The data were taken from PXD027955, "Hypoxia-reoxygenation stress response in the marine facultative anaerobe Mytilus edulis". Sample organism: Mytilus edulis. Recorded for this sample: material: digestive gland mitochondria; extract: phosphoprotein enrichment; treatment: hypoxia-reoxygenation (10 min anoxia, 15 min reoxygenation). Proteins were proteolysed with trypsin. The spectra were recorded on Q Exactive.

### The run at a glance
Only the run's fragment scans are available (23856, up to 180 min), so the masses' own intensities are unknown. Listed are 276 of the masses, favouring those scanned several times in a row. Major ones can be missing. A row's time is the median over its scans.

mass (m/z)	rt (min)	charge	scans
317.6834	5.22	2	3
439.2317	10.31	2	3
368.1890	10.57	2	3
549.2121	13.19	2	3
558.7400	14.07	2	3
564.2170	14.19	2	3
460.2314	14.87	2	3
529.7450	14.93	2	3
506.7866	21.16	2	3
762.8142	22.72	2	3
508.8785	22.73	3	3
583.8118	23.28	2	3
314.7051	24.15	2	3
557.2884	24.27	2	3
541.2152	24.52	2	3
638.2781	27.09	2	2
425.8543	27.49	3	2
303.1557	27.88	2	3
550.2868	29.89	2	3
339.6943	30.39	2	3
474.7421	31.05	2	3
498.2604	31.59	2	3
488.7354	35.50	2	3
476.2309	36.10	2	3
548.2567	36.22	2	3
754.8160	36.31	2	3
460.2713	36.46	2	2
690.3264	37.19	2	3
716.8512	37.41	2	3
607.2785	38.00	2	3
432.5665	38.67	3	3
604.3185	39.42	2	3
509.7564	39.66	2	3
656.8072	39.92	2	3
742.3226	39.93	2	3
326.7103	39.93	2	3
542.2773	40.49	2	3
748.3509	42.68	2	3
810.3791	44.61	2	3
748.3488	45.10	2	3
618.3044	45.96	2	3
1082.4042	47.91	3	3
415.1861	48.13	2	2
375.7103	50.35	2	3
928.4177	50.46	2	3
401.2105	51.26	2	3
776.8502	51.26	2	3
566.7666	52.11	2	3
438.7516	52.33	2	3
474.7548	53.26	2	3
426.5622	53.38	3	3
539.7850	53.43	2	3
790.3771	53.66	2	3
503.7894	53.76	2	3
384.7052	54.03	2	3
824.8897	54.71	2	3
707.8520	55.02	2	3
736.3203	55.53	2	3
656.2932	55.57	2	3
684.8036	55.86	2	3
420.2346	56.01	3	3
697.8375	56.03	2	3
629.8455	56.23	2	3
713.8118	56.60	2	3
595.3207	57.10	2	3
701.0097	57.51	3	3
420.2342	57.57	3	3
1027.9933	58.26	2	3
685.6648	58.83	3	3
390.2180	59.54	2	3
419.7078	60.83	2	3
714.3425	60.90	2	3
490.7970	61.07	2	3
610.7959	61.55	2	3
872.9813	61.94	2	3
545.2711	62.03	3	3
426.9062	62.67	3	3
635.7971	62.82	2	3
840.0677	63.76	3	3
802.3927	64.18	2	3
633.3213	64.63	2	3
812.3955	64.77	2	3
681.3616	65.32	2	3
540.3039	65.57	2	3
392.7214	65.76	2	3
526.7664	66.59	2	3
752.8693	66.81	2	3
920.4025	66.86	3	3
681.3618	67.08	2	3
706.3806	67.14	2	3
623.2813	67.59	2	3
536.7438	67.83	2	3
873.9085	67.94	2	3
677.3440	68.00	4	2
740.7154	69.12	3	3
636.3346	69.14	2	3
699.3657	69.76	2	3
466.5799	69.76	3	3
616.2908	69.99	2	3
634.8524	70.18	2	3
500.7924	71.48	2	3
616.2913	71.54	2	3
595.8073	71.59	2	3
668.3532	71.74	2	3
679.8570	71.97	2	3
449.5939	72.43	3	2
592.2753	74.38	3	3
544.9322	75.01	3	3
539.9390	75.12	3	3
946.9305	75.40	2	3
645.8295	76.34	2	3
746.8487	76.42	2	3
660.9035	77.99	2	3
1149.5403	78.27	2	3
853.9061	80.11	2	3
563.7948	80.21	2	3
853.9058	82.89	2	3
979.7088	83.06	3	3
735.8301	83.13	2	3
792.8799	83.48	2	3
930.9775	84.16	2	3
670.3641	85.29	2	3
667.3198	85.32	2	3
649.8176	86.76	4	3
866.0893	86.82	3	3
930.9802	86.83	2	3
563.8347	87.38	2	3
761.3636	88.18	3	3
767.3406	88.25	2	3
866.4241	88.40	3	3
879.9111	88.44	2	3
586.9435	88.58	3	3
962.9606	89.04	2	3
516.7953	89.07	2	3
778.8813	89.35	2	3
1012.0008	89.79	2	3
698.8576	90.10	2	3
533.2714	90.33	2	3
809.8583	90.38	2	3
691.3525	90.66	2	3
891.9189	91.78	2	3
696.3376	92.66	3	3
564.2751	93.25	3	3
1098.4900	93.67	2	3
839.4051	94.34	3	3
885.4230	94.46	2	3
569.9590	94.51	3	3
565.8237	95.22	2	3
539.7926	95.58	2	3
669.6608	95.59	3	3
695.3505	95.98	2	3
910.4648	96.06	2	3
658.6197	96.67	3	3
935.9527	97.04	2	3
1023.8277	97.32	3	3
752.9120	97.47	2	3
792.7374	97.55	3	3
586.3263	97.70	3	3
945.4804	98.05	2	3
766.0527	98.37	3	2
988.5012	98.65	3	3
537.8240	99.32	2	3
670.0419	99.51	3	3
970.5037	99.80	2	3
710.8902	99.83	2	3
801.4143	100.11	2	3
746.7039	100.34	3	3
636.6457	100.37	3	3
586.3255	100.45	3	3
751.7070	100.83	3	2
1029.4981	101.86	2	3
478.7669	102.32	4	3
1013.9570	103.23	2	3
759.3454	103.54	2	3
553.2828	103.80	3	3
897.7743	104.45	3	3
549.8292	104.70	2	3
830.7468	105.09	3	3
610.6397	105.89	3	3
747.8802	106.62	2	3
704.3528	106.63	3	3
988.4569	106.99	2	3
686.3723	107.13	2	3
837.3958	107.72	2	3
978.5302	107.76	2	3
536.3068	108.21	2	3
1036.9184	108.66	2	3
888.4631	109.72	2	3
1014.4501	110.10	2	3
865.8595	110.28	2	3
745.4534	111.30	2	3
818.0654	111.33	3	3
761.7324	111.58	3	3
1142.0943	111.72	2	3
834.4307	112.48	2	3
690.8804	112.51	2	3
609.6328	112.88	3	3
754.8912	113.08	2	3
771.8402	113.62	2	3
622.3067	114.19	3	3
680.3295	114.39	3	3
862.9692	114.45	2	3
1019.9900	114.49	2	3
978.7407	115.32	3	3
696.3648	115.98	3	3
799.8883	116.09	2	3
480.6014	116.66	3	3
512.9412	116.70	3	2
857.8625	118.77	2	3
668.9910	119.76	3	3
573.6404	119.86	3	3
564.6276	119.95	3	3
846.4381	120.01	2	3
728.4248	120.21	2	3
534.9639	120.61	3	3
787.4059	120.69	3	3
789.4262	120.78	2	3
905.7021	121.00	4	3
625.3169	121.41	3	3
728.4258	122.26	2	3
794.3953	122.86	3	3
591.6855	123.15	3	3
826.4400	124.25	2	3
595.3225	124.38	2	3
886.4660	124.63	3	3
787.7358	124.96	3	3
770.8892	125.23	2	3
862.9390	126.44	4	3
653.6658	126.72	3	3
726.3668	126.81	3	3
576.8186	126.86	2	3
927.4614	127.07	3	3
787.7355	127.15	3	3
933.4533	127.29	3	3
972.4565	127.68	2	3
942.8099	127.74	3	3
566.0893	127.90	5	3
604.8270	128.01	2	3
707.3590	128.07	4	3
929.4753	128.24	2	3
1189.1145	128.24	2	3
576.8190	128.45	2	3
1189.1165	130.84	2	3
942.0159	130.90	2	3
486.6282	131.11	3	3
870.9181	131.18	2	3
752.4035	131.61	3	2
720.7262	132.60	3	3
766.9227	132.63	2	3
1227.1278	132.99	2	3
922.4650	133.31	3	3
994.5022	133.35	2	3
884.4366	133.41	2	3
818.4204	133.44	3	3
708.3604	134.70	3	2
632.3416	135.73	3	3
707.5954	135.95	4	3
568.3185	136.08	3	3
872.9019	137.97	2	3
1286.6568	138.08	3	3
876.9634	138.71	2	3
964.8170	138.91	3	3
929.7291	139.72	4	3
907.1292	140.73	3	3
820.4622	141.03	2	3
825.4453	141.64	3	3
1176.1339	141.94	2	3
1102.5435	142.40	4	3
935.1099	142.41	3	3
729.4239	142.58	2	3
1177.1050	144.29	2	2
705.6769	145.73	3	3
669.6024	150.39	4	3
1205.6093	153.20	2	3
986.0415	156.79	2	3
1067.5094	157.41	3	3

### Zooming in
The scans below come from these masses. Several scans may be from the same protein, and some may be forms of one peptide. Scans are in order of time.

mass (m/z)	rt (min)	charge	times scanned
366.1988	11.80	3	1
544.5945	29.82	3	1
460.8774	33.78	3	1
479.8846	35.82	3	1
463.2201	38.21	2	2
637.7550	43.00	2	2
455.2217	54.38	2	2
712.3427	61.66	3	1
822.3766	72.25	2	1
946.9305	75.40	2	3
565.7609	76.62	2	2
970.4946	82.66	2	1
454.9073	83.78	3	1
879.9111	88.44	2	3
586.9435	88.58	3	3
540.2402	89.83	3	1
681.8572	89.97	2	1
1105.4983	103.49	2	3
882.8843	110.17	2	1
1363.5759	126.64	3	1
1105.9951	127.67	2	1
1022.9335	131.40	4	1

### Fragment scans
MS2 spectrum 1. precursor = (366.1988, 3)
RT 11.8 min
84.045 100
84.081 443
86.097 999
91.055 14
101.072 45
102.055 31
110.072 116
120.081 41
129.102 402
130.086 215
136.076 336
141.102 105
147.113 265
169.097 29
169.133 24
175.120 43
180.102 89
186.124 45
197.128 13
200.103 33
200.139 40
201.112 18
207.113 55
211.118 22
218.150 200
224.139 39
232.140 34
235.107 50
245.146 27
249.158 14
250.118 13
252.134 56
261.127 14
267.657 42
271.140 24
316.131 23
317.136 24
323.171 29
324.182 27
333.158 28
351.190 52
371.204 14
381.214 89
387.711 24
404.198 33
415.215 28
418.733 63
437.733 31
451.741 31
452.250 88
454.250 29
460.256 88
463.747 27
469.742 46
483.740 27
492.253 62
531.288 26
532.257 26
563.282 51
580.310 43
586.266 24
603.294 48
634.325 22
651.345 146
Proposed sequence: IM[Oxidation]K[Carbamidomethyl]AQAYAK
Probability correct: 90%
Identified fragments: 86.10: imm. L/I; 84.08: imm. K-NH3; 129.10: y1-H2O; 136.08: imm. Y; 147.11: y1; 130.09: y1-NH3; 218.15: y2; 651.35: y6; 84.05: imm. Q-NH3; 381.21: y3; 452.25: y4; 460.26: y8-CH4SO++; 418.73: y7++; 492.25: y8++; 207.11: internal-AY-CO; 563.28: y5-NH3; 235.11: internal-AY; 101.07: imm. Q; 580.31: y5; 200.14: y2-H2O; 404.20: internal-M[Oxidation]K[Carbamidomethyl]A; 200.10: internal-AQ; 323.17: b5++; 333.16: internal-M[Oxidation]K[Carbamidomethyl]; 483.74: y8-NH3++; 532.26: internal-M[Oxidation]K[Carbamidomethyl]AQ; 271.14: internal-AQA; 634.33: y6-NH3; 261.13: b2; 197.13: b2-CH4SO

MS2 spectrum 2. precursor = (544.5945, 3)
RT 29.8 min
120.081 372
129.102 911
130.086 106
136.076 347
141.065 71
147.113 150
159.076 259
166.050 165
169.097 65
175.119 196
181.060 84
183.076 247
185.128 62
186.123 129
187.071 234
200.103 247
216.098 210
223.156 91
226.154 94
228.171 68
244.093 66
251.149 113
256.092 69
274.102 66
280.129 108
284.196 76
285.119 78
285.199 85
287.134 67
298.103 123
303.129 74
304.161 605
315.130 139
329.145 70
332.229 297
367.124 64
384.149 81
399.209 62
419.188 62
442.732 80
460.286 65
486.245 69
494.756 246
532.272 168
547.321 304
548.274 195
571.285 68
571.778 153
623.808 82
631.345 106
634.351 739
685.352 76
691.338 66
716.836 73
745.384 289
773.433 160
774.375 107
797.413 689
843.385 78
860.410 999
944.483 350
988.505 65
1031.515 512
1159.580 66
Proposed sequence: AQDASQSFYSSQK[Carbamidomethyl]K
Probability correct: 90%
Identified fragments: 129.10: y1-H2O; 634.35: y5; 797.41: y6; 1031.52: y8; 120.08: imm. F; 944.48: y7; 136.08: imm. Y; 547.32: y4; 332.23: y2; 159.08: internal-AS; 183.08: b2-NH3; 200.10: b2; 187.07: internal-DA; 216.10: internal-SQ; 571.78: y9-NH3++; 147.11: y1; 315.13: b3; 298.10: b3-NH3; 130.09: y1-NH3; 623.81: y10++; 285.12: internal-SQS-H2O; 303.13: internal-SQS; 716.84: y12++; 141.07: internal-AS-H2O; 256.09: internal-DAS-H2O; 571.29: y9-H2O++; 287.13: a3; 1159.58: y9; 274.10: internal-DAS; 244.09: internal-QD; 460.29: y3; 399.21: y6++

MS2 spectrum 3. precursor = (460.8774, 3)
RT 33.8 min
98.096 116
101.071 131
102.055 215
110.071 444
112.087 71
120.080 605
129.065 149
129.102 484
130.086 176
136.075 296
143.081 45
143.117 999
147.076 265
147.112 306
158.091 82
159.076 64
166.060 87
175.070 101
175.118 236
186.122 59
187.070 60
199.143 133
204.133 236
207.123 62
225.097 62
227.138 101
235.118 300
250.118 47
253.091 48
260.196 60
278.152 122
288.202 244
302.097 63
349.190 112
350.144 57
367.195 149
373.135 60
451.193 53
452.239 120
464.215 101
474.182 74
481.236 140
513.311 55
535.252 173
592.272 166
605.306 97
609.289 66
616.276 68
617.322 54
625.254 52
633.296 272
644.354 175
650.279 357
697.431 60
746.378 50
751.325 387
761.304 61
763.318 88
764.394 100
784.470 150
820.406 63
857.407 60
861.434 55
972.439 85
Proposed sequence: SSPHDTFQNYGK
Probability correct: 99%
Identified fragments: 120.08: imm. F; 129.10: y1-H2O; 110.07: imm. H; 147.11: y1; 136.08: imm. Y; 147.08: a2; 204.13: y2; 130.09: y1-NH3; 592.27: y5-NH3; 367.20: y3; 481.24: y4; 101.07: imm. Q; 464.22: y4-NH3; 175.07: b2; 972.44: y8; 609.29: y5; 857.41: y7; 186.12: y2-H2O; 350.14: internal-PHD; 451.19: internal-PHDT; 625.25: b6

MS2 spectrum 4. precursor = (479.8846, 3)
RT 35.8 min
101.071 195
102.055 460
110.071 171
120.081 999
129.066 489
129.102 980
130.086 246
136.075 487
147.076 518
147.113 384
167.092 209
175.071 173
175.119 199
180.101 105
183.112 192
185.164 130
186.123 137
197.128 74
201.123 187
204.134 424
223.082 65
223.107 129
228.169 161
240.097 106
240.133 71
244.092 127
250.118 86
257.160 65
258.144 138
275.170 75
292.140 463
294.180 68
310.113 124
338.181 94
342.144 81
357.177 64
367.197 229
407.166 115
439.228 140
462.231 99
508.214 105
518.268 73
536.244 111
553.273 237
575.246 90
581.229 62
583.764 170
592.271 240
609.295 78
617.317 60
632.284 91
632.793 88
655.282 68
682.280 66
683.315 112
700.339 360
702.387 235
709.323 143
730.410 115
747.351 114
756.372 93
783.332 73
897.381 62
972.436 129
Against scan 3, the neutral mass is about 57.02 Da heavier. The peaks in common include that scan's b2, y1, y2, y3, y5 and y8. Moved by the same mass: scan 3's b6 to 682.28.
Proposed sequence: SSPH[Carbamidomethyl]DTFQNYGK
Probability correct: 75%
Identified fragments: 120.08: imm. F; 129.10: y1-H2O; 147.08: a2; 136.08: imm. Y; 204.13: y2; 147.11: y1; 130.09: y1-NH3; 592.27: y5-NH3; 367.20: y3; 101.07: imm. Q; 175.07: b2; 110.07: imm. H; 583.76: y9++; 186.12: y2-H2O; 972.44: y8; 407.17: internal-PH[Carbamidomethyl]D; 508.21: internal-PH[Carbamidomethyl]DT; 756.37: y6; 632.28: y10++; 575.25: y9-NH3++; 609.30: y5; 655.28: internal-PH[Carbamidomethyl]DTF; 682.28: b6; 581.23: b5

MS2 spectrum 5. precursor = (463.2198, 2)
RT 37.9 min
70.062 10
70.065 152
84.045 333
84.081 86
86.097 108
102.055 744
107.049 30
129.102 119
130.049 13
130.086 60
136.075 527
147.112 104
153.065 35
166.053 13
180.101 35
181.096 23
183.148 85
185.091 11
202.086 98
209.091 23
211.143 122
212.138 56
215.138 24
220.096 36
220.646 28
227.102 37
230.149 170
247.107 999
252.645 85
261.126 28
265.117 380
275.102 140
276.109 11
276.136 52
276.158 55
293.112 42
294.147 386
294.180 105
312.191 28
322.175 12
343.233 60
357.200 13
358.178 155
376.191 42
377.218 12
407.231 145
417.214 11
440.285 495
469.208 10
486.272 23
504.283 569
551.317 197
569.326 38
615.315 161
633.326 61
Proposed sequence: EYEPLM[Oxidation]K
Probability correct: 99%
Identified fragments: 102.06: a1; 504.28: y4; 136.08: imm. Y; 440.29: y4-CH4SO; 294.15: y2; 265.12: a2; 84.05: imm. E-H2O; 230.15: y2-CH4SO; 615.32: y5-H2O; 358.18: internal-PLM[Oxidation]; 70.07: imm. P; 407.23: y3; 275.10: b2-H2O; 211.14: internal-PL; 129.10: y1-H2O; 86.10: imm. L/I; 147.11: y1; 84.08: imm. K-NH3; 183.15: internal-PL-CO; 252.65: y4++; 633.33: y5; 130.09: y1-NH3; 343.23: y3-CH4SO; 276.14: y2-H2O; 293.11: b2; 569.33: y5-CH4SO; 227.10: internal-EP; 261.13: internal-LM[Oxidation]; 220.65: y4-CH4SO++; 486.27: y4-H2O; 209.09: internal-EP-H2O

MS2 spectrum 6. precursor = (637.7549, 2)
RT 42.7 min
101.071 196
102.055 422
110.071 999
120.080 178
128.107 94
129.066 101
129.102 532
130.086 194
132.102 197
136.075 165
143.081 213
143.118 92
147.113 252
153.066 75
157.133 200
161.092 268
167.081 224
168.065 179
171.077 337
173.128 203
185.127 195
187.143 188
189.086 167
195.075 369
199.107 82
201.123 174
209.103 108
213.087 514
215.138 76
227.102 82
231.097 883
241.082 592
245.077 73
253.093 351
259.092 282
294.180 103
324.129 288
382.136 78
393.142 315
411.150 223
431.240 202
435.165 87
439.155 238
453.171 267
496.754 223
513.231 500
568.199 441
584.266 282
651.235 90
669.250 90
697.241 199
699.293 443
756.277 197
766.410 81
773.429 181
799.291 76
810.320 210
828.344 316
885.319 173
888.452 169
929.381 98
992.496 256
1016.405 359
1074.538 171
Proposed sequence: EESTEDAHDEL
Probability correct: 98%
Identified fragments: 110.07: imm. H; 231.10: a2; 241.08: b2-H2O; 513.23: y4; 699.29: y6; 102.06: a1; 1016.41: y9; 324.13: internal-DAH; 259.09: b2; 584.27: y5; 453.17: internal-EDAH; 439.16: internal-DAHD; 810.32: y7-H2O; 132.10: y1; 929.38: y8; 382.14: internal-HDE

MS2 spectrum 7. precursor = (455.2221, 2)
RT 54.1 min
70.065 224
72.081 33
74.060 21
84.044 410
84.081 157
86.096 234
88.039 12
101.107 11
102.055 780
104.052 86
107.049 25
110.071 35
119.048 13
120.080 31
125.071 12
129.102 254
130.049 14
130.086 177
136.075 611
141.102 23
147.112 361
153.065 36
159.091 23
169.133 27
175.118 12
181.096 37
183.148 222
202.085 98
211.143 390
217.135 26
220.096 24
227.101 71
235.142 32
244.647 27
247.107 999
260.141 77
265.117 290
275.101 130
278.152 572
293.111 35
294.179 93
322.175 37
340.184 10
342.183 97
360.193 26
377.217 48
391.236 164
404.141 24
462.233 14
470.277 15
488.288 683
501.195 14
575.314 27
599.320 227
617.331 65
Compared with scan 5, this peptide measures about 16.00 Da lighter. Recurring here: scan 5's b2 and y1. Shifted by that mass, divided by the ion's charge: scan 5's y2 to 278.15, y3 to 391.24, y4 to 488.29, y4++ to 244.65, y5 to 617.33.
Proposed sequence: EYEPLMK
Probability correct: 99%
Identified fragments: 102.06: a1; 488.29: y4; 136.08: imm. Y; 278.15: y2; 84.04: imm. E-H2O; 211.14: internal-PL; 147.11: y1; 265.12: a2; 129.10: y1-H2O; 86.10: imm. L/I; 599.32: y5-H2O; 70.07: imm. P; 183.15: internal-PL-CO; 130.09: y1-NH3; 391.24: y3; 84.08: imm. K-NH3; 275.10: b2-H2O; 342.18: internal-PLM; 104.05: imm. M; 260.14: y2-H2O; 227.10: internal-EP; 617.33: y5; 322.18: internal-EPL-H2O; 293.11: b2; 244.65: y4++; 404.14: b3-H2O; 470.28: y4-H2O; 501.20: b4-H2O; 101.11: imm. K; 340.18: internal-EPL

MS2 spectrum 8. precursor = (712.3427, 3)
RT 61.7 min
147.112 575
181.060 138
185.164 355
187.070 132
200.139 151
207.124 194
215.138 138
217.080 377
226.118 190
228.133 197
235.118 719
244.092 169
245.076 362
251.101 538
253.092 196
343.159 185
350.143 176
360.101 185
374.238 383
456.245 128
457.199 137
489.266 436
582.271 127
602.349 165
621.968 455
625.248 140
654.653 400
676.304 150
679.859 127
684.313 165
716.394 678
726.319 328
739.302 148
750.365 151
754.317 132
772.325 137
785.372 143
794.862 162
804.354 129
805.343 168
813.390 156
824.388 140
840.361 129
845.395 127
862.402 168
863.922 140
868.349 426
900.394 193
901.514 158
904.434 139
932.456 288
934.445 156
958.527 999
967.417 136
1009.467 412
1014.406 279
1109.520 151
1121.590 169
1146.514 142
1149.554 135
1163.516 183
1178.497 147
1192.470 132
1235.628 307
Against scan 3, this peptide measures about 754.40 Da heavier. The peaks in common include that scan's b6 and y1. Moved by the same mass: that scan's y2 to 958.53 (y8 here), y3 to 1121.59 (y9 here), y4 to 1235.63 (y10 here).
Proposed sequence: SSPHDTFQNYGK[Carbamidomethyl]NIDNIK
Probability correct: 90%
Identified fragments: 958.53: y8; 716.39: y6; 147.11: y1; 621.97: y15+++; 489.27: y4; 374.24: y3; 726.32: internal-PHDTFQ; 1235.63: y10; 932.46: y15++; 900.39: b8; 343.16: internal-NID; 350.14: internal-PHD; 1121.59: y9; 602.35: y5; 901.51: y7; 863.92: y14++; 625.25: b6; 772.33: b7; 754.32: b7-H2O; 456.25: internal-IDNI

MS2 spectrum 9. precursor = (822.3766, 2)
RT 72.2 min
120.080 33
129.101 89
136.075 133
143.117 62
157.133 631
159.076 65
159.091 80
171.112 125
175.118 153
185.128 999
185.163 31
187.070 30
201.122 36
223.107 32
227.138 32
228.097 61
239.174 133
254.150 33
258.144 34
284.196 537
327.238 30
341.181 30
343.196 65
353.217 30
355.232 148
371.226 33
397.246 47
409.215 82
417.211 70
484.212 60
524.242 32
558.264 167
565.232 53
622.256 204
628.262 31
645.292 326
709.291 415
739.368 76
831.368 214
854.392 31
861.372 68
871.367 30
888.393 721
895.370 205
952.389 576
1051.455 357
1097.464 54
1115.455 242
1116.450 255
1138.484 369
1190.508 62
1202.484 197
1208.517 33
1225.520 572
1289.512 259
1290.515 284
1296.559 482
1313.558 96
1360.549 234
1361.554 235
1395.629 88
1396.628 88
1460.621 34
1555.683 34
Proposed sequence: ALVASSYGWSGNM[Oxidation]ER
Probability correct: 99%
Identified fragments: 185.13: b2; 888.39: y8-CH4SO; 157.13: a2; 952.39: y8; 1225.52: y11-CH4SO; 284.20: b3; 1296.56: y12-CH4SO; 709.29: y6; 1138.48: y10-CH4SO; 1051.46: y9-CH4SO; 645.29: y6-CH4SO; 1290.52: y11 iso1; 1289.51: y11; 1116.45: y9 iso1; 1115.46: y9; 1361.55: y12 iso1; 1360.55: y12; 831.37: y7-CH4SO; 895.37: y7; 622.26: y5; 1202.48: y10; 558.26: y5-CH4SO; 175.12: y1; 355.23: b4; 136.08: imm. Y; 171.11: internal-VA; 1396.63: y13-CH4SO iso1; 1395.63: y13-CH4SO; 159.09: imm. W; 159.08: internal-AS; 143.12: internal-VA-CO; 565.23: y4; 1555.68: y14-NH3; 258.14: internal-VAS; 371.23: internal-LVAS; 327.24: a4

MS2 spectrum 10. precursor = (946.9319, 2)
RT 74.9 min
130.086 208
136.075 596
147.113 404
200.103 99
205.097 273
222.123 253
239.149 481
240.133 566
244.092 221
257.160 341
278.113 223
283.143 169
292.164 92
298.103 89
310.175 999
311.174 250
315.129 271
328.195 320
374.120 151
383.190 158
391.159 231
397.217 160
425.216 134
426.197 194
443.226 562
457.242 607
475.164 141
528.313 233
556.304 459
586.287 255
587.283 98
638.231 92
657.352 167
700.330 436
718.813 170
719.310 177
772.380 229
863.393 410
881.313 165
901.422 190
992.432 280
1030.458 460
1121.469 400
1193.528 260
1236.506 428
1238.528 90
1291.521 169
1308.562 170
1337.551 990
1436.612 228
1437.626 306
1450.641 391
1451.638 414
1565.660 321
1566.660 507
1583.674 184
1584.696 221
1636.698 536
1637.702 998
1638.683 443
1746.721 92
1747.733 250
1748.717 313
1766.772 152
Proposed sequence: KQADITDEEYNEFYK
Probability correct: 99%
Identified fragments: 310.18: y2; 1637.70: y13 iso1; 1337.55: y10; 457.24: y3; 136.08: imm. Y; 240.13: b2-NH3; 443.23: b4; 1636.70: y13; 1566.66: b13-NH3; 239.15: b2-H2O; 1030.46: b9; 556.30: b5; 700.33: y5; 1236.51: y9; 1451.64: y11 iso1; 863.39: y6; 147.11: y1; 1121.47: y8; 1450.64: y11; 257.16: b2; 1565.66: y12; 328.20: b3; 1437.63: b12 iso1; 992.43: y7; 315.13: internal-QAD; 1193.53: b10; 586.29: y4; 311.17: b3-NH3; 1747.73: y14-NH3; 528.31: a5; 391.16: internal-NEF; 772.38: b7; 1436.61: b12; 278.11: internal-YN; 244.09: internal-NE; 130.09: y1-NH3; 426.20: b4-NH3; 901.42: b8; 1583.67: b13; 719.31: b12++ iso1; 718.81: b12++; 657.35: b6; 374.12: internal-DEE; 475.16: internal-TDEE; 425.22: b4-H2O; 200.10: internal-QA; 1746.72: b14; 292.16: y2-H2O

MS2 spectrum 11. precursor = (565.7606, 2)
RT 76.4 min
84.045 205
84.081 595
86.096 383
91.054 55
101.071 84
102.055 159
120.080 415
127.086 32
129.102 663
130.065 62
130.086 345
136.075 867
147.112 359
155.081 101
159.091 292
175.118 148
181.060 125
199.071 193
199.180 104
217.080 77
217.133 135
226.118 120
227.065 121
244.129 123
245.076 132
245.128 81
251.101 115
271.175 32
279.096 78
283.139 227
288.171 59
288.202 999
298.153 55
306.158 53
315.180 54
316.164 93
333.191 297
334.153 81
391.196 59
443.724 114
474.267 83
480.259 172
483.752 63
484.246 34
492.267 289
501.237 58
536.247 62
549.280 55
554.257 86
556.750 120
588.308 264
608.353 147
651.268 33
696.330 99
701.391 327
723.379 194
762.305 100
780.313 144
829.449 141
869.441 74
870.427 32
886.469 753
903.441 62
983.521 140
Proposed sequence: EDYDKFWK
Probability correct: 99%
Identified fragments: 136.08: imm. Y; 129.10: y1-H2O; 84.08: imm. K-NH3; 120.08: imm. F; 147.11: y1; 130.09: y1-NH3; 333.19: y2; 159.09: imm. W; 84.05: imm. E-H2O; 723.38: y5; 480.26: y3; 102.06: a1; 608.35: y4; 780.31: b6-H2O; 245.08: b2; 227.07: b2-H2O; 556.75: p-H2O++; 443.72: y6++; 316.16: y2-NH3; 554.26: internal-YDKF; 217.08: a2; 391.20: internal-DKF; 501.24: y7++; 315.18: y2-H2O
Probable co-eluting peptide: FPGQLNADLR, charge 2, m/z 565.80; its peaks: 175.12: y1; 245.13: b2; 288.20: y2; 474.27: y4; 588.31: y5; 701.39: y6; 829.45: y7; 886.47: y8; 983.52: y9

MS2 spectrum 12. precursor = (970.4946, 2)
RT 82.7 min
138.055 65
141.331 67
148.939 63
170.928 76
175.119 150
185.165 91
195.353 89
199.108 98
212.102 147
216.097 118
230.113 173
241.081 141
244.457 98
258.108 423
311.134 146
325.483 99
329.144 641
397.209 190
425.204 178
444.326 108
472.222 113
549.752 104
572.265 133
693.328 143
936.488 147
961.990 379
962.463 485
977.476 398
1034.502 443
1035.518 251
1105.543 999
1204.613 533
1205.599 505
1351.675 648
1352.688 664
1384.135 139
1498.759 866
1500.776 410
Proposed sequence: QEAIFFVAGTSREEVEK
Probability correct: 99%
Identified fragments: 1105.54: y10; 1498.76: y13; 1352.69: y12 iso1; 1351.68: y12; 329.14: b3; 1204.61: y11; 1034.50: y9; 258.11: b2; 977.48: y8; 425.20: b4-NH3; 230.11: a2; 311.13: b3-H2O; 241.08: b2-NH3; 572.27: b5-NH3

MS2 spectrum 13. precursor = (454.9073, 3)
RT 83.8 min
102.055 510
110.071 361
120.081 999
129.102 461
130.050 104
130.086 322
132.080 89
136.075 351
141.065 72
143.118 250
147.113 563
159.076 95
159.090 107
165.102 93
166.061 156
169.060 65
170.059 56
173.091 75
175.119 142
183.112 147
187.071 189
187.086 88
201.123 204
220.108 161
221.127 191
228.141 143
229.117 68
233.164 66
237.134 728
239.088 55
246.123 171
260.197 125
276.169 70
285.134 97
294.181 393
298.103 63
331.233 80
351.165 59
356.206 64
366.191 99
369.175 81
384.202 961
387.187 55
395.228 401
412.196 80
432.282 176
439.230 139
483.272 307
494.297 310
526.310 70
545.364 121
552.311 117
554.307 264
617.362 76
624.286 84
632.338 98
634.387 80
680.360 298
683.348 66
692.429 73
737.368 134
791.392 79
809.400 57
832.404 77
Proposed sequence: VHFVAEGEVTFK
Probability correct: 99%
Identified fragments: 120.08: imm. F; 384.20: b3; 237.13: b2; 147.11: y1; 102.06: imm. E; 129.10: y1-H2O; 395.23: y3; 294.18: y2; 110.07: imm. H; 130.09: y1-NH3; 494.30: y4; 483.27: b4; 680.36: y6; 554.31: b5; 201.12: internal-VT; 187.07: internal-EG; 183.11: internal-VT-H2O; 366.19: b3-H2O; 285.13: internal-HF; 159.08: internal-EG-CO; 791.39: y7-H2O; 526.31: a5; 276.17: y2-H2O; 229.12: internal-EV; 683.35: b6; 169.06: internal-EG-H2O; 356.21: a3; 809.40: y7; 387.19: internal-GEVT

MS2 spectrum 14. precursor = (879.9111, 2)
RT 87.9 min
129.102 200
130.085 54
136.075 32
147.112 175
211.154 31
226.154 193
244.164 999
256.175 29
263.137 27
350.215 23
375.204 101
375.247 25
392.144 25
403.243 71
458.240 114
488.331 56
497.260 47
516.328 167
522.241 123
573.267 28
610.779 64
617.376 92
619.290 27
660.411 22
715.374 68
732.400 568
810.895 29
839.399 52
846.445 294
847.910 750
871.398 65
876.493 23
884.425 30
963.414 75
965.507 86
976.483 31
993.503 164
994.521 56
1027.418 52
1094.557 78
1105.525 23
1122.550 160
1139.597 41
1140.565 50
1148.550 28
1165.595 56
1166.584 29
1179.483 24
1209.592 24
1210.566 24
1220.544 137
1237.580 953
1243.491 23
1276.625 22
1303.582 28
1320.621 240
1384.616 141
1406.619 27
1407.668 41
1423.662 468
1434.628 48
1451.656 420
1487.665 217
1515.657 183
Proposed sequence: RVFITDNFEDM[Oxidation]MPK
Probability correct: 99%
Identified fragments: 244.16: y2; 1237.58: b10; 847.91: p-CH4SO++; 732.40: b6; 1451.66: b12-CH4SO; 846.45: b7; 1320.62: b11-CH4SO; 1487.67: a12; 129.10: y1-H2O; 226.15: y2-H2O; 1515.66: b12; 147.11: y1; 516.33: b4; 993.50: b8; 1122.55: b9; 1384.62: b11; 1220.54: b10-NH3; 522.24: y4; 458.24: y4-CH4SO; 375.20: y3; 617.38: b5; 1094.56: a9; 963.41: y8-CH4SO; 403.24: b3; 715.37: b6-NH3; 871.40: p-NH3++; 610.78: b10-NH3++; 488.33: a4; 130.09: y1-NH3; 1027.42: y8; 497.26: b8++; 976.48: b8-NH3; 256.18: b2; 573.27: y5-CH4SO; 619.29: b10++; 392.14: internal-FED; 375.25: a3; 1209.59: a10; 1243.49: y10; 1105.53: b9-NH3

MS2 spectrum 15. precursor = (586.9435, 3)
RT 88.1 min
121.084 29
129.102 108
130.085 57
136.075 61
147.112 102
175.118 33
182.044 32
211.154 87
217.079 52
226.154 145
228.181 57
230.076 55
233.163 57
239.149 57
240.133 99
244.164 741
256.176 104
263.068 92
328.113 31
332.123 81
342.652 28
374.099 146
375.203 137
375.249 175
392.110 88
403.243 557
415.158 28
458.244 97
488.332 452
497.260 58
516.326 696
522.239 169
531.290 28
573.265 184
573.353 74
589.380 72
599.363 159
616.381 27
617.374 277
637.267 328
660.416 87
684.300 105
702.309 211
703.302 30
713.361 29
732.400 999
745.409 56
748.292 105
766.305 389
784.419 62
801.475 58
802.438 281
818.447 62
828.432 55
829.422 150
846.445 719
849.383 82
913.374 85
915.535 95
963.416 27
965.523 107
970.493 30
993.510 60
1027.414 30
The same neutral mass as scan 14, in a different charge state and at about the same time. Recurring here: that scan's b7, b8, b8++, y1, y2, y3, y4 and y8.
Proposed sequence: RVFITDNFEDM[Oxidation]MPK
Probability correct: 95%
Identified fragments: 732.40: b6; 244.16: y2; 846.45: b7; 516.33: b4; 403.24: b3; 488.33: a4; 766.31: y6; 637.27: y5; 617.37: b5; 702.31: y6-CH4SO; 573.27: y5-CH4SO; 375.25: a3; 522.24: y4; 599.36: b5-H2O; 829.42: b7-NH3; 374.10: internal-EDM[Oxidation]-H2O; 226.15: y2-H2O; 375.20: y3; 129.10: y1-H2O; 684.30: b11-NH3++; 748.29: y6-H2O; 256.18: b2; 147.11: y1; 458.24: y4-CH4SO; 263.07: internal-DM[Oxidation]; 392.11: internal-EDM[Oxidation]; 913.37: y7; 589.38: a5; 818.45: a7; 993.51: b8; 497.26: b8++; 130.09: y1-NH3; 228.18: a2; 239.15: b2-NH3; 828.43: b7-H2O; 230.08: internal-DN; 217.08: internal-TD; 1027.41: y8; 963.42: y8-CH4SO

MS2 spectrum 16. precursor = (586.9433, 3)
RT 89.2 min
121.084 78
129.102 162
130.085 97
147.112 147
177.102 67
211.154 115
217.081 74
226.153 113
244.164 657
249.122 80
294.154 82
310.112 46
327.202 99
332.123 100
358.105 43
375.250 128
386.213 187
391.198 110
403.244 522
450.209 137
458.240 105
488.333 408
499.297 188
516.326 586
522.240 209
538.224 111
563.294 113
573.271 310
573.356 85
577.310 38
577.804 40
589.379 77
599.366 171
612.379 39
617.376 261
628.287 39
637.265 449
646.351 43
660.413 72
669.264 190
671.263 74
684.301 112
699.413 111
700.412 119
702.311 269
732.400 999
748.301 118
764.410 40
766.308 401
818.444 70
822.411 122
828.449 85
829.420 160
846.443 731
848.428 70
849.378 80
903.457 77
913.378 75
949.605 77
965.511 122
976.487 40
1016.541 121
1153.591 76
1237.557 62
The same neutral mass as scan 14, in a different charge state. A modification may sit on another residue here, which would move the fragments between the two sites. Shared peaks include scan 14's b3, b4, b5, b6, b7, y1, y2 and y4.
Proposed sequence: RVFITDNFEDMM[Oxidation]PK
Probability correct: 95%
Identified fragments: 732.40: b6; 846.44: b7; 244.16: y2; 516.33: b4; 403.24: b3; 637.27: y5; 488.33: a4; 766.31: y6; 573.27: y5-CH4SO; 702.31: y6-CH4SO; 617.38: b5; 522.24: y4; 499.30: b4-NH3; 386.21: b3-NH3; 599.37: b5-H2O; 129.10: y1-H2O; 829.42: b7-NH3; 147.11: y1; 375.25: a3; 748.30: y6-H2O; 226.15: y2-H2O; 391.20: y3; 458.24: y4-CH4SO; 327.20: y3-CH4SO; 130.09: y1-NH3; 849.38: y7-CH4SO; 589.38: a5; 913.38: y7; 217.08: internal-TD; 818.44: a7; 976.49: b8-NH3

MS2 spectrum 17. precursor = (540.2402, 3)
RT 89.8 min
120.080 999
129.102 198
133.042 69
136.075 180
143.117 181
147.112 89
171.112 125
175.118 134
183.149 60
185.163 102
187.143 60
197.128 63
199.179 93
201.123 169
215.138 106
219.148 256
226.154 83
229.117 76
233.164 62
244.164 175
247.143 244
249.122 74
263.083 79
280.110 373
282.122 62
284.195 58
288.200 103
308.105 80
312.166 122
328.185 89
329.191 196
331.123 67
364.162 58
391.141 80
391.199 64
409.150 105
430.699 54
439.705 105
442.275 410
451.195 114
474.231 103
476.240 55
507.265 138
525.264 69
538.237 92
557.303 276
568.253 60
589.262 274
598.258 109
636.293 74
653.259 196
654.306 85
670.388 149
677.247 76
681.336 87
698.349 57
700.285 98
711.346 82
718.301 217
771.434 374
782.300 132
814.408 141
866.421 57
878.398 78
Relative to scan 16, the neutral mass is about 140.11 Da lighter. Shared peaks include scan 16's y1, y2 and y3.
Proposed sequence: VFITDNFEDM[Oxidation]M[Oxidation]PK
Probability correct: 99%
Identified fragments: 120.08: imm. F; 589.26: y5-CH4SO; 219.15: a2; 247.14: b2; 718.30: y6-CH4SO; 129.10: y1-H2O; 653.26: y5; 244.16: y2; 782.30: y6; 538.24: y4; 147.11: y1; 226.15: y2-H2O; 331.12: internal-TDN; 391.20: y3
Probable co-eluting peptide: C[Carbamidomethyl]FTIDIPGR, charge 2, m/z 539.77; its peaks: 175.12: y1; 308.11: b2; 329.19: y3; 409.15: b3; 442.28: y4; 557.30: y5; 670.39: y6; 771.43: y7

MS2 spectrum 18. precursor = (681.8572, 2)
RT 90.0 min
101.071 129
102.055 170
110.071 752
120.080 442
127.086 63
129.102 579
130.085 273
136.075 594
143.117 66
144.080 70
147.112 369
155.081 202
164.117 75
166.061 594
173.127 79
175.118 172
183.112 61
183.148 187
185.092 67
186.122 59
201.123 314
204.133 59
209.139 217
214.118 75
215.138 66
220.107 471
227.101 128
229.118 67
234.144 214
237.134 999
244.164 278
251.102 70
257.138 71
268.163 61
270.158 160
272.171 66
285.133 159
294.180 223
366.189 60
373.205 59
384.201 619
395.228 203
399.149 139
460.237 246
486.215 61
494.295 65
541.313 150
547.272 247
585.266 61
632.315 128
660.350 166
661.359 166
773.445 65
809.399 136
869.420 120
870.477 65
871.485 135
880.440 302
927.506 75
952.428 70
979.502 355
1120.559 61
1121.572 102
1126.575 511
Same neutral mass as scan 13, in a different charge state, but 6 min later. The peaks in common include scan 13's b2, b3, y1, y2, y3, y4 and y7.
Proposed sequence: VHFVAEGEVTFK
Probability correct: 99%
Identified fragments: 237.13: b2; 110.07: imm. H; 384.20: b3; 129.10: y1-H2O; 1126.58: y10; 120.08: imm. F; 147.11: y1; 979.50: y9; 201.12: internal-VT; 880.44: y8; 130.09: y1-NH3; 294.18: y2; 209.14: a2; 395.23: y3; 102.06: imm. E; 285.13: internal-HF; 809.40: y7; 632.32: y11++; 869.42: b8; 173.13: internal-VT-CO; 257.14: internal-HF-CO; 229.12: internal-EV; 494.30: y4; 183.11: internal-VT-H2O; 366.19: b3-H2O

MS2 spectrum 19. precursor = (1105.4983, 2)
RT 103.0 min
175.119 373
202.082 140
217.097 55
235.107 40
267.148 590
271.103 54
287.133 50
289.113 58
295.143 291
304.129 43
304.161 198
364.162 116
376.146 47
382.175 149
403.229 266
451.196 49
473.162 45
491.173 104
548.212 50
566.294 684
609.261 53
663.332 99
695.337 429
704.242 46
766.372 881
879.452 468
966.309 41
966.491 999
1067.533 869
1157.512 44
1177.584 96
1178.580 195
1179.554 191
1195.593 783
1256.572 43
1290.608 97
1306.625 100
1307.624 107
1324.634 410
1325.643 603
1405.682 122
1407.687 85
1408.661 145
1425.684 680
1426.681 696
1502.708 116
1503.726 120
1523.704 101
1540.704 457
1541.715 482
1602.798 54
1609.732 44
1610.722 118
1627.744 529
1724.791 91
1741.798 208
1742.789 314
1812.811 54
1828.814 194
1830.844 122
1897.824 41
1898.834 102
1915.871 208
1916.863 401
Proposed sequence: FFSSNSDTEQTSLAEYVER
Probability correct: 99%
Identified fragments: 966.49: y8; 766.37: y6; 1067.53: y9; 1195.59: y10; 1426.68: y12 iso1; 566.29: y4; 1425.68: y12; 1325.64: y11 iso1; 267.15: a2; 1627.74: y14; 1541.72: y13 iso1; 879.45: y7; 1540.70: y13; 695.34: y5; 1324.63: y11; 175.12: y1; 1742.79: y15 iso1; 295.14: b2; 403.23: y3; 1741.80: y15; 304.16: y2; 1828.81: y16; 382.18: b3; 1408.66: y12-NH3; 202.08: internal-SN; 1610.72: y14-NH3; 364.16: b3-H2O; 1307.62: y11-H2O iso1; 1898.83: y17-NH3; 1306.63: y11-H2O; 1177.58: y10-H2O; 1407.69: y12-H2O; 289.11: internal-SSN; 217.10: internal-FS-H2O; 271.10: internal-SSN-H2O; 287.13: y2-NH3; 451.20: b4-H2O; 376.15: internal-SSNS; 1609.73: y14-H2O; 1897.82: y17-H2O; 235.11: internal-FS

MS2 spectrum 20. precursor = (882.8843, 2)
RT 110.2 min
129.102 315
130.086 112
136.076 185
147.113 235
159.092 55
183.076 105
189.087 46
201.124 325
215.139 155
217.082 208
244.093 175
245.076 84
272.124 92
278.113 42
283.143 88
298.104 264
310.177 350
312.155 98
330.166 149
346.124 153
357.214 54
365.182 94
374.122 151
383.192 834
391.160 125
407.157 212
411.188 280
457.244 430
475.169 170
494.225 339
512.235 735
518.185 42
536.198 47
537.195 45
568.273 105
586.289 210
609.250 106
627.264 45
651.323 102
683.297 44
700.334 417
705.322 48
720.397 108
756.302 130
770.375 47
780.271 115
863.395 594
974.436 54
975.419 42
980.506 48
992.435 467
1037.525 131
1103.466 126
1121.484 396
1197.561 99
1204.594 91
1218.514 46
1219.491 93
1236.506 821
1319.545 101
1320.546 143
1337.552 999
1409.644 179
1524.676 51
Relative to scan 10, the neutral mass is about 128.10 Da lighter. Shared peaks include that scan's y3, y4, y5, y6, y7, y8, y9 and y10.
Proposed sequence: QADITDEEYNEFYK
Probability correct: 99%
Identified fragments: 1337.55: y10; 1236.51: y9; 512.24: b5-NH3; 863.40: y6; 992.44: y7; 457.24: y3; 700.33: y5; 1121.48: y8; 310.18: y2; 129.10: y1-H2O; 411.19: b4-NH3; 298.10: b3-NH3; 147.11: y1; 407.16: internal-EYN; 586.29: y4; 217.08: internal-TD; 136.08: imm. Y; 244.09: internal-NE; 475.17: internal-TDEE; 215.14: internal-IT; 346.12: internal-TDE; 374.12: internal-DEE; 330.17: internal-DIT; 1320.55: y10-H2O iso1; 756.30: b7-NH3; 1103.47: y8-H2O; 391.16: internal-NEF; 130.09: y1-NH3; 183.08: b2-NH3; 568.27: y4-H2O; 1319.55: y10-H2O; 312.16: internal-DIT-H2O; 1219.49: y9-NH3; 245.08: internal-DE; 974.44: y7-H2O; 536.20: internal-EEYN; 189.09: internal-TD-CO; 627.26: b6-NH3; 683.30: y5-NH3; 975.42: y7-NH3; 278.11: internal-YN
Probable co-eluting peptide: LKDPDC[Carbamidomethyl]GPLDVDFFK, charge 2, m/z 883.43; its peaks: 357.21: b3; 770.38: y6; 980.51: y8; 1037.53: y9; 1197.56: y10; 1409.64: y12; 1524.68: y13

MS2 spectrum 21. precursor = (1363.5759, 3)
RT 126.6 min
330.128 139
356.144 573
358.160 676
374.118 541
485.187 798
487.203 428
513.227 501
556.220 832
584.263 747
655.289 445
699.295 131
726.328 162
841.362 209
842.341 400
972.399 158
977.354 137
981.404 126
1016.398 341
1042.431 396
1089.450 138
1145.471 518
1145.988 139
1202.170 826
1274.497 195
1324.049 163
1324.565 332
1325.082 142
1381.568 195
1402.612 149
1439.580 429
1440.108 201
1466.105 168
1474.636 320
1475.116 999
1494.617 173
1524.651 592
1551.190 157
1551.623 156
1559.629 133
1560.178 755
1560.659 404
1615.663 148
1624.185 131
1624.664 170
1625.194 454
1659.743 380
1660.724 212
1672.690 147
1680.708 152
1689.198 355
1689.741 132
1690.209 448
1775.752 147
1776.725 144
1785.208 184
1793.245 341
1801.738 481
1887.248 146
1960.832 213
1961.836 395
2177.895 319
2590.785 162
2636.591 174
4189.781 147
Relative to scan 6, this peptide measures about 2814.21 Da heavier. Shared peaks include that scan's y4, y6 and y9.
Proposed sequence: IDEEPEEEAVADDVEEITDADDEKKEESTEDAHDEL
Probability correct: 90%
Identified fragments: 485.19: internal-EEPE; 584.26: b5; 358.16: b3; 356.14: internal-EEP; 374.12: internal-DEE; 1145.47: y10; 513.23: y4; 1801.74: y32++; 655.29: internal-PEEEAV; 487.20: b4; 842.34: b7; 1042.43: b9; 1961.84: y17 iso1; 1659.74: y14; 1016.40: y9; 1793.25: y32-NH3++; 1474.64: y26++; 1960.83: y17; 1381.57: y24++; 1274.50: y11; 1466.11: y26-NH3++; 1324.05: y23++; 972.40: y17-NH3++; 1402.61: y12; 1615.66: y29-NH3++; 330.13: internal-EEA; 699.30: y6; 1624.19: y29++

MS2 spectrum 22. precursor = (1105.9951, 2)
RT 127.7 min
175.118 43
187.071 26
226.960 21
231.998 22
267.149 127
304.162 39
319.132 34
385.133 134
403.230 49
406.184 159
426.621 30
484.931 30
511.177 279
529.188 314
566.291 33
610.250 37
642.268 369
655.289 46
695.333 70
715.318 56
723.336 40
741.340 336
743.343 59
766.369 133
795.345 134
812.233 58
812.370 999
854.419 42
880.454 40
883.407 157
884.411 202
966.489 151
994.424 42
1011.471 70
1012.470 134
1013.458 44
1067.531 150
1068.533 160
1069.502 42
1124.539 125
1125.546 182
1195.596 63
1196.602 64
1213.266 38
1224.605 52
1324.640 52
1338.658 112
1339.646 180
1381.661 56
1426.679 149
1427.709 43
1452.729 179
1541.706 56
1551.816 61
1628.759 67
Proposed sequence: FFSSNSDTEQTSLAEYVER via the M+1 peak
Probability correct: 50%
Competing matches: FFSSN[Deamidated]SDTEQTSLAEYVER (prob. 10%)
Identified fragments under the best match: 1068.53: y9 iso1; 966.49: y8; 1067.53: y9; 766.37: y6; 267.15: a2; 695.33: y5; 1196.60: y10 iso1; 1195.60: y10; 1324.64: y11; 403.23: y3; 175.12: y1; 304.16: y2; 566.29: y4

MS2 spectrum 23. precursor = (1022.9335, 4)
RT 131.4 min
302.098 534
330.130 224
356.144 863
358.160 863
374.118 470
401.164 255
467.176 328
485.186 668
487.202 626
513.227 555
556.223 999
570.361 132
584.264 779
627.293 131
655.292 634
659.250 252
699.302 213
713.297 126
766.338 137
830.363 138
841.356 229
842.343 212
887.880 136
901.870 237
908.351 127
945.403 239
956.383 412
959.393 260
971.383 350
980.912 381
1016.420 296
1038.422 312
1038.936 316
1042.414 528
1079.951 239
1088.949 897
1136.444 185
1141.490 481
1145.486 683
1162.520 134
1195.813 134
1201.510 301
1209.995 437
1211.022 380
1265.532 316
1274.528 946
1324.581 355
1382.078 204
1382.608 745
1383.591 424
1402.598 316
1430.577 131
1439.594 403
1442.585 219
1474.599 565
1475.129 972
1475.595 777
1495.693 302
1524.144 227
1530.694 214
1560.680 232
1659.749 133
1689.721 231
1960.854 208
Same neutral mass as scan 21, at another charge, but 5 min later. Recurring here: that scan's b7, b9, y4, y6, y9, y12, y14 and y17.
Proposed sequence: IDEEPEEEAVADDVEEITDADDEKKEESTEDAHDEL
Probability correct: 99%
Identified fragments: 556.22: internal-PEEEA; 1274.53: y22++; 1088.95: y19++; 358.16: b3; 356.14: internal-EEP; 584.26: b5; 1145.49: y20++; 485.19: internal-EEPE; 655.29: internal-PEEEAV; 487.20: b4; 1474.60: y26++; 513.23: y4; 302.10: internal-ADD; 1042.41: b9; 1141.49: b10; 374.12: internal-DEE; 1210.00: y21++; 980.91: y17++; 971.38: b8; 1265.53: y22-H2O++; 1402.60: y12; 1038.42: y18++; 1201.51: y32+++; 1016.42: y9; 401.16: internal-VADD; 945.40: y16++; 1079.95: y19-H2O++; 1524.14: y27++; 330.13: internal-EEA; 1442.59: b13; 1530.69: y13; 699.30: y6; 842.34: b7; 1960.85: y17; 830.36: y14++; 887.88: y15++; 1659.75: y14; 1430.58: y25-NH3++; 713.30: b6

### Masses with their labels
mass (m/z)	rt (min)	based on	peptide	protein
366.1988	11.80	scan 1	IM[Oxidation]K[Carbamidomethyl]AQAYAK	HSP90B (A0A8S3SEB5)
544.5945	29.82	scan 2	AQDASQSFYSSQK[Carbamidomethyl]K	HSP90B (A0A8S3SEB5)
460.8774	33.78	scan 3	SSPHDTFQNYGK	HSP90B (A0A8S3SEB5)
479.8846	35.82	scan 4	SSPH[Carbamidomethyl]DTFQNYGK (uncertain)	HSP90B (A0A8S3SEB5), if the peptide is right
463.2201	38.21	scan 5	EYEPLM[Oxidation]K	HSP90B (A0A8S3SEB5)
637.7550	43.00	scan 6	EESTEDAHDEL	HSP90B (A0A8S3SEB5)
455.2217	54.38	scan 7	EYEPLMK	HSP90B (A0A8S3SEB5)
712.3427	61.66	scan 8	SSPHDTFQNYGK[Carbamidomethyl]NIDNIK	HSP90B (A0A8S3SEB5)
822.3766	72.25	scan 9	ALVASSYGWSGNM[Oxidation]ER	HSP90B (A0A8S3SEB5)
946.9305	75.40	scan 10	KQADITDEEYNEFYK	HSP90B (A0A8S3SEB5)
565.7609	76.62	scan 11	EDYDKFWK	HSP90B (A0A8S3SEB5)
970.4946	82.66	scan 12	QEAIFFVAGTSREEVEK	HSP90B (A0A8S3SEB5)
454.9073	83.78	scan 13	VHFVAEGEVTFK	HSP90B (A0A8S3SEB5)
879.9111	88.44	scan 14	RVFITDNFEDM[Oxidation]MPK	HSP90B (A0A8S3SEB5)
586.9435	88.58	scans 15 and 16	RVFITDNFEDM[Oxidation]MPK	HSP90B (A0A8S3SEB5)
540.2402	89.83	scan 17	VFITDNFEDM[Oxidation]M[Oxidation]PK	HSP90B (A0A8S3SEB5)
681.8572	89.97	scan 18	VHFVAEGEVTFK	HSP90B (A0A8S3SEB5)
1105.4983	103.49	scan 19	FFSSNSDTEQTSLAEYVER	HSP90B (A0A8S3SEB5)
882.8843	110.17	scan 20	QADITDEEYNEFYK	HSP90B (A0A8S3SEB5)
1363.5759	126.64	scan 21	IDEEPEEEAVADDVEEITDADDEKKEESTEDAHDEL	HSP90B (A0A8S3SEB5)
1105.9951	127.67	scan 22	FFSSNSDTEQTSLAEYVER via the M+1 peak (uncertain)	HSP90B (A0A8S3SEB5), if the peptide is right
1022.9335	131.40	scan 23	IDEEPEEEAVADDVEEITDADDEKKEESTEDAHDEL	HSP90B (A0A8S3SEB5)

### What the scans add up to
- Scans 1, 2, 3, 5, 6, 7, 8, 9, 10, 11, 12, 13, 14, 15, 16, 17, 18, 19, 20, 21 and 23: 16 peptides of HSP90B (MEDL_30224, A0A8S3SEB5). These scans cover residues 11-25, 38-49, 57-74, 79-92, 142-149, 175-193, 198-214, 277-283, 309-346 and 395-430 of its 430 residues. Scans 4 and 22 may belong here too.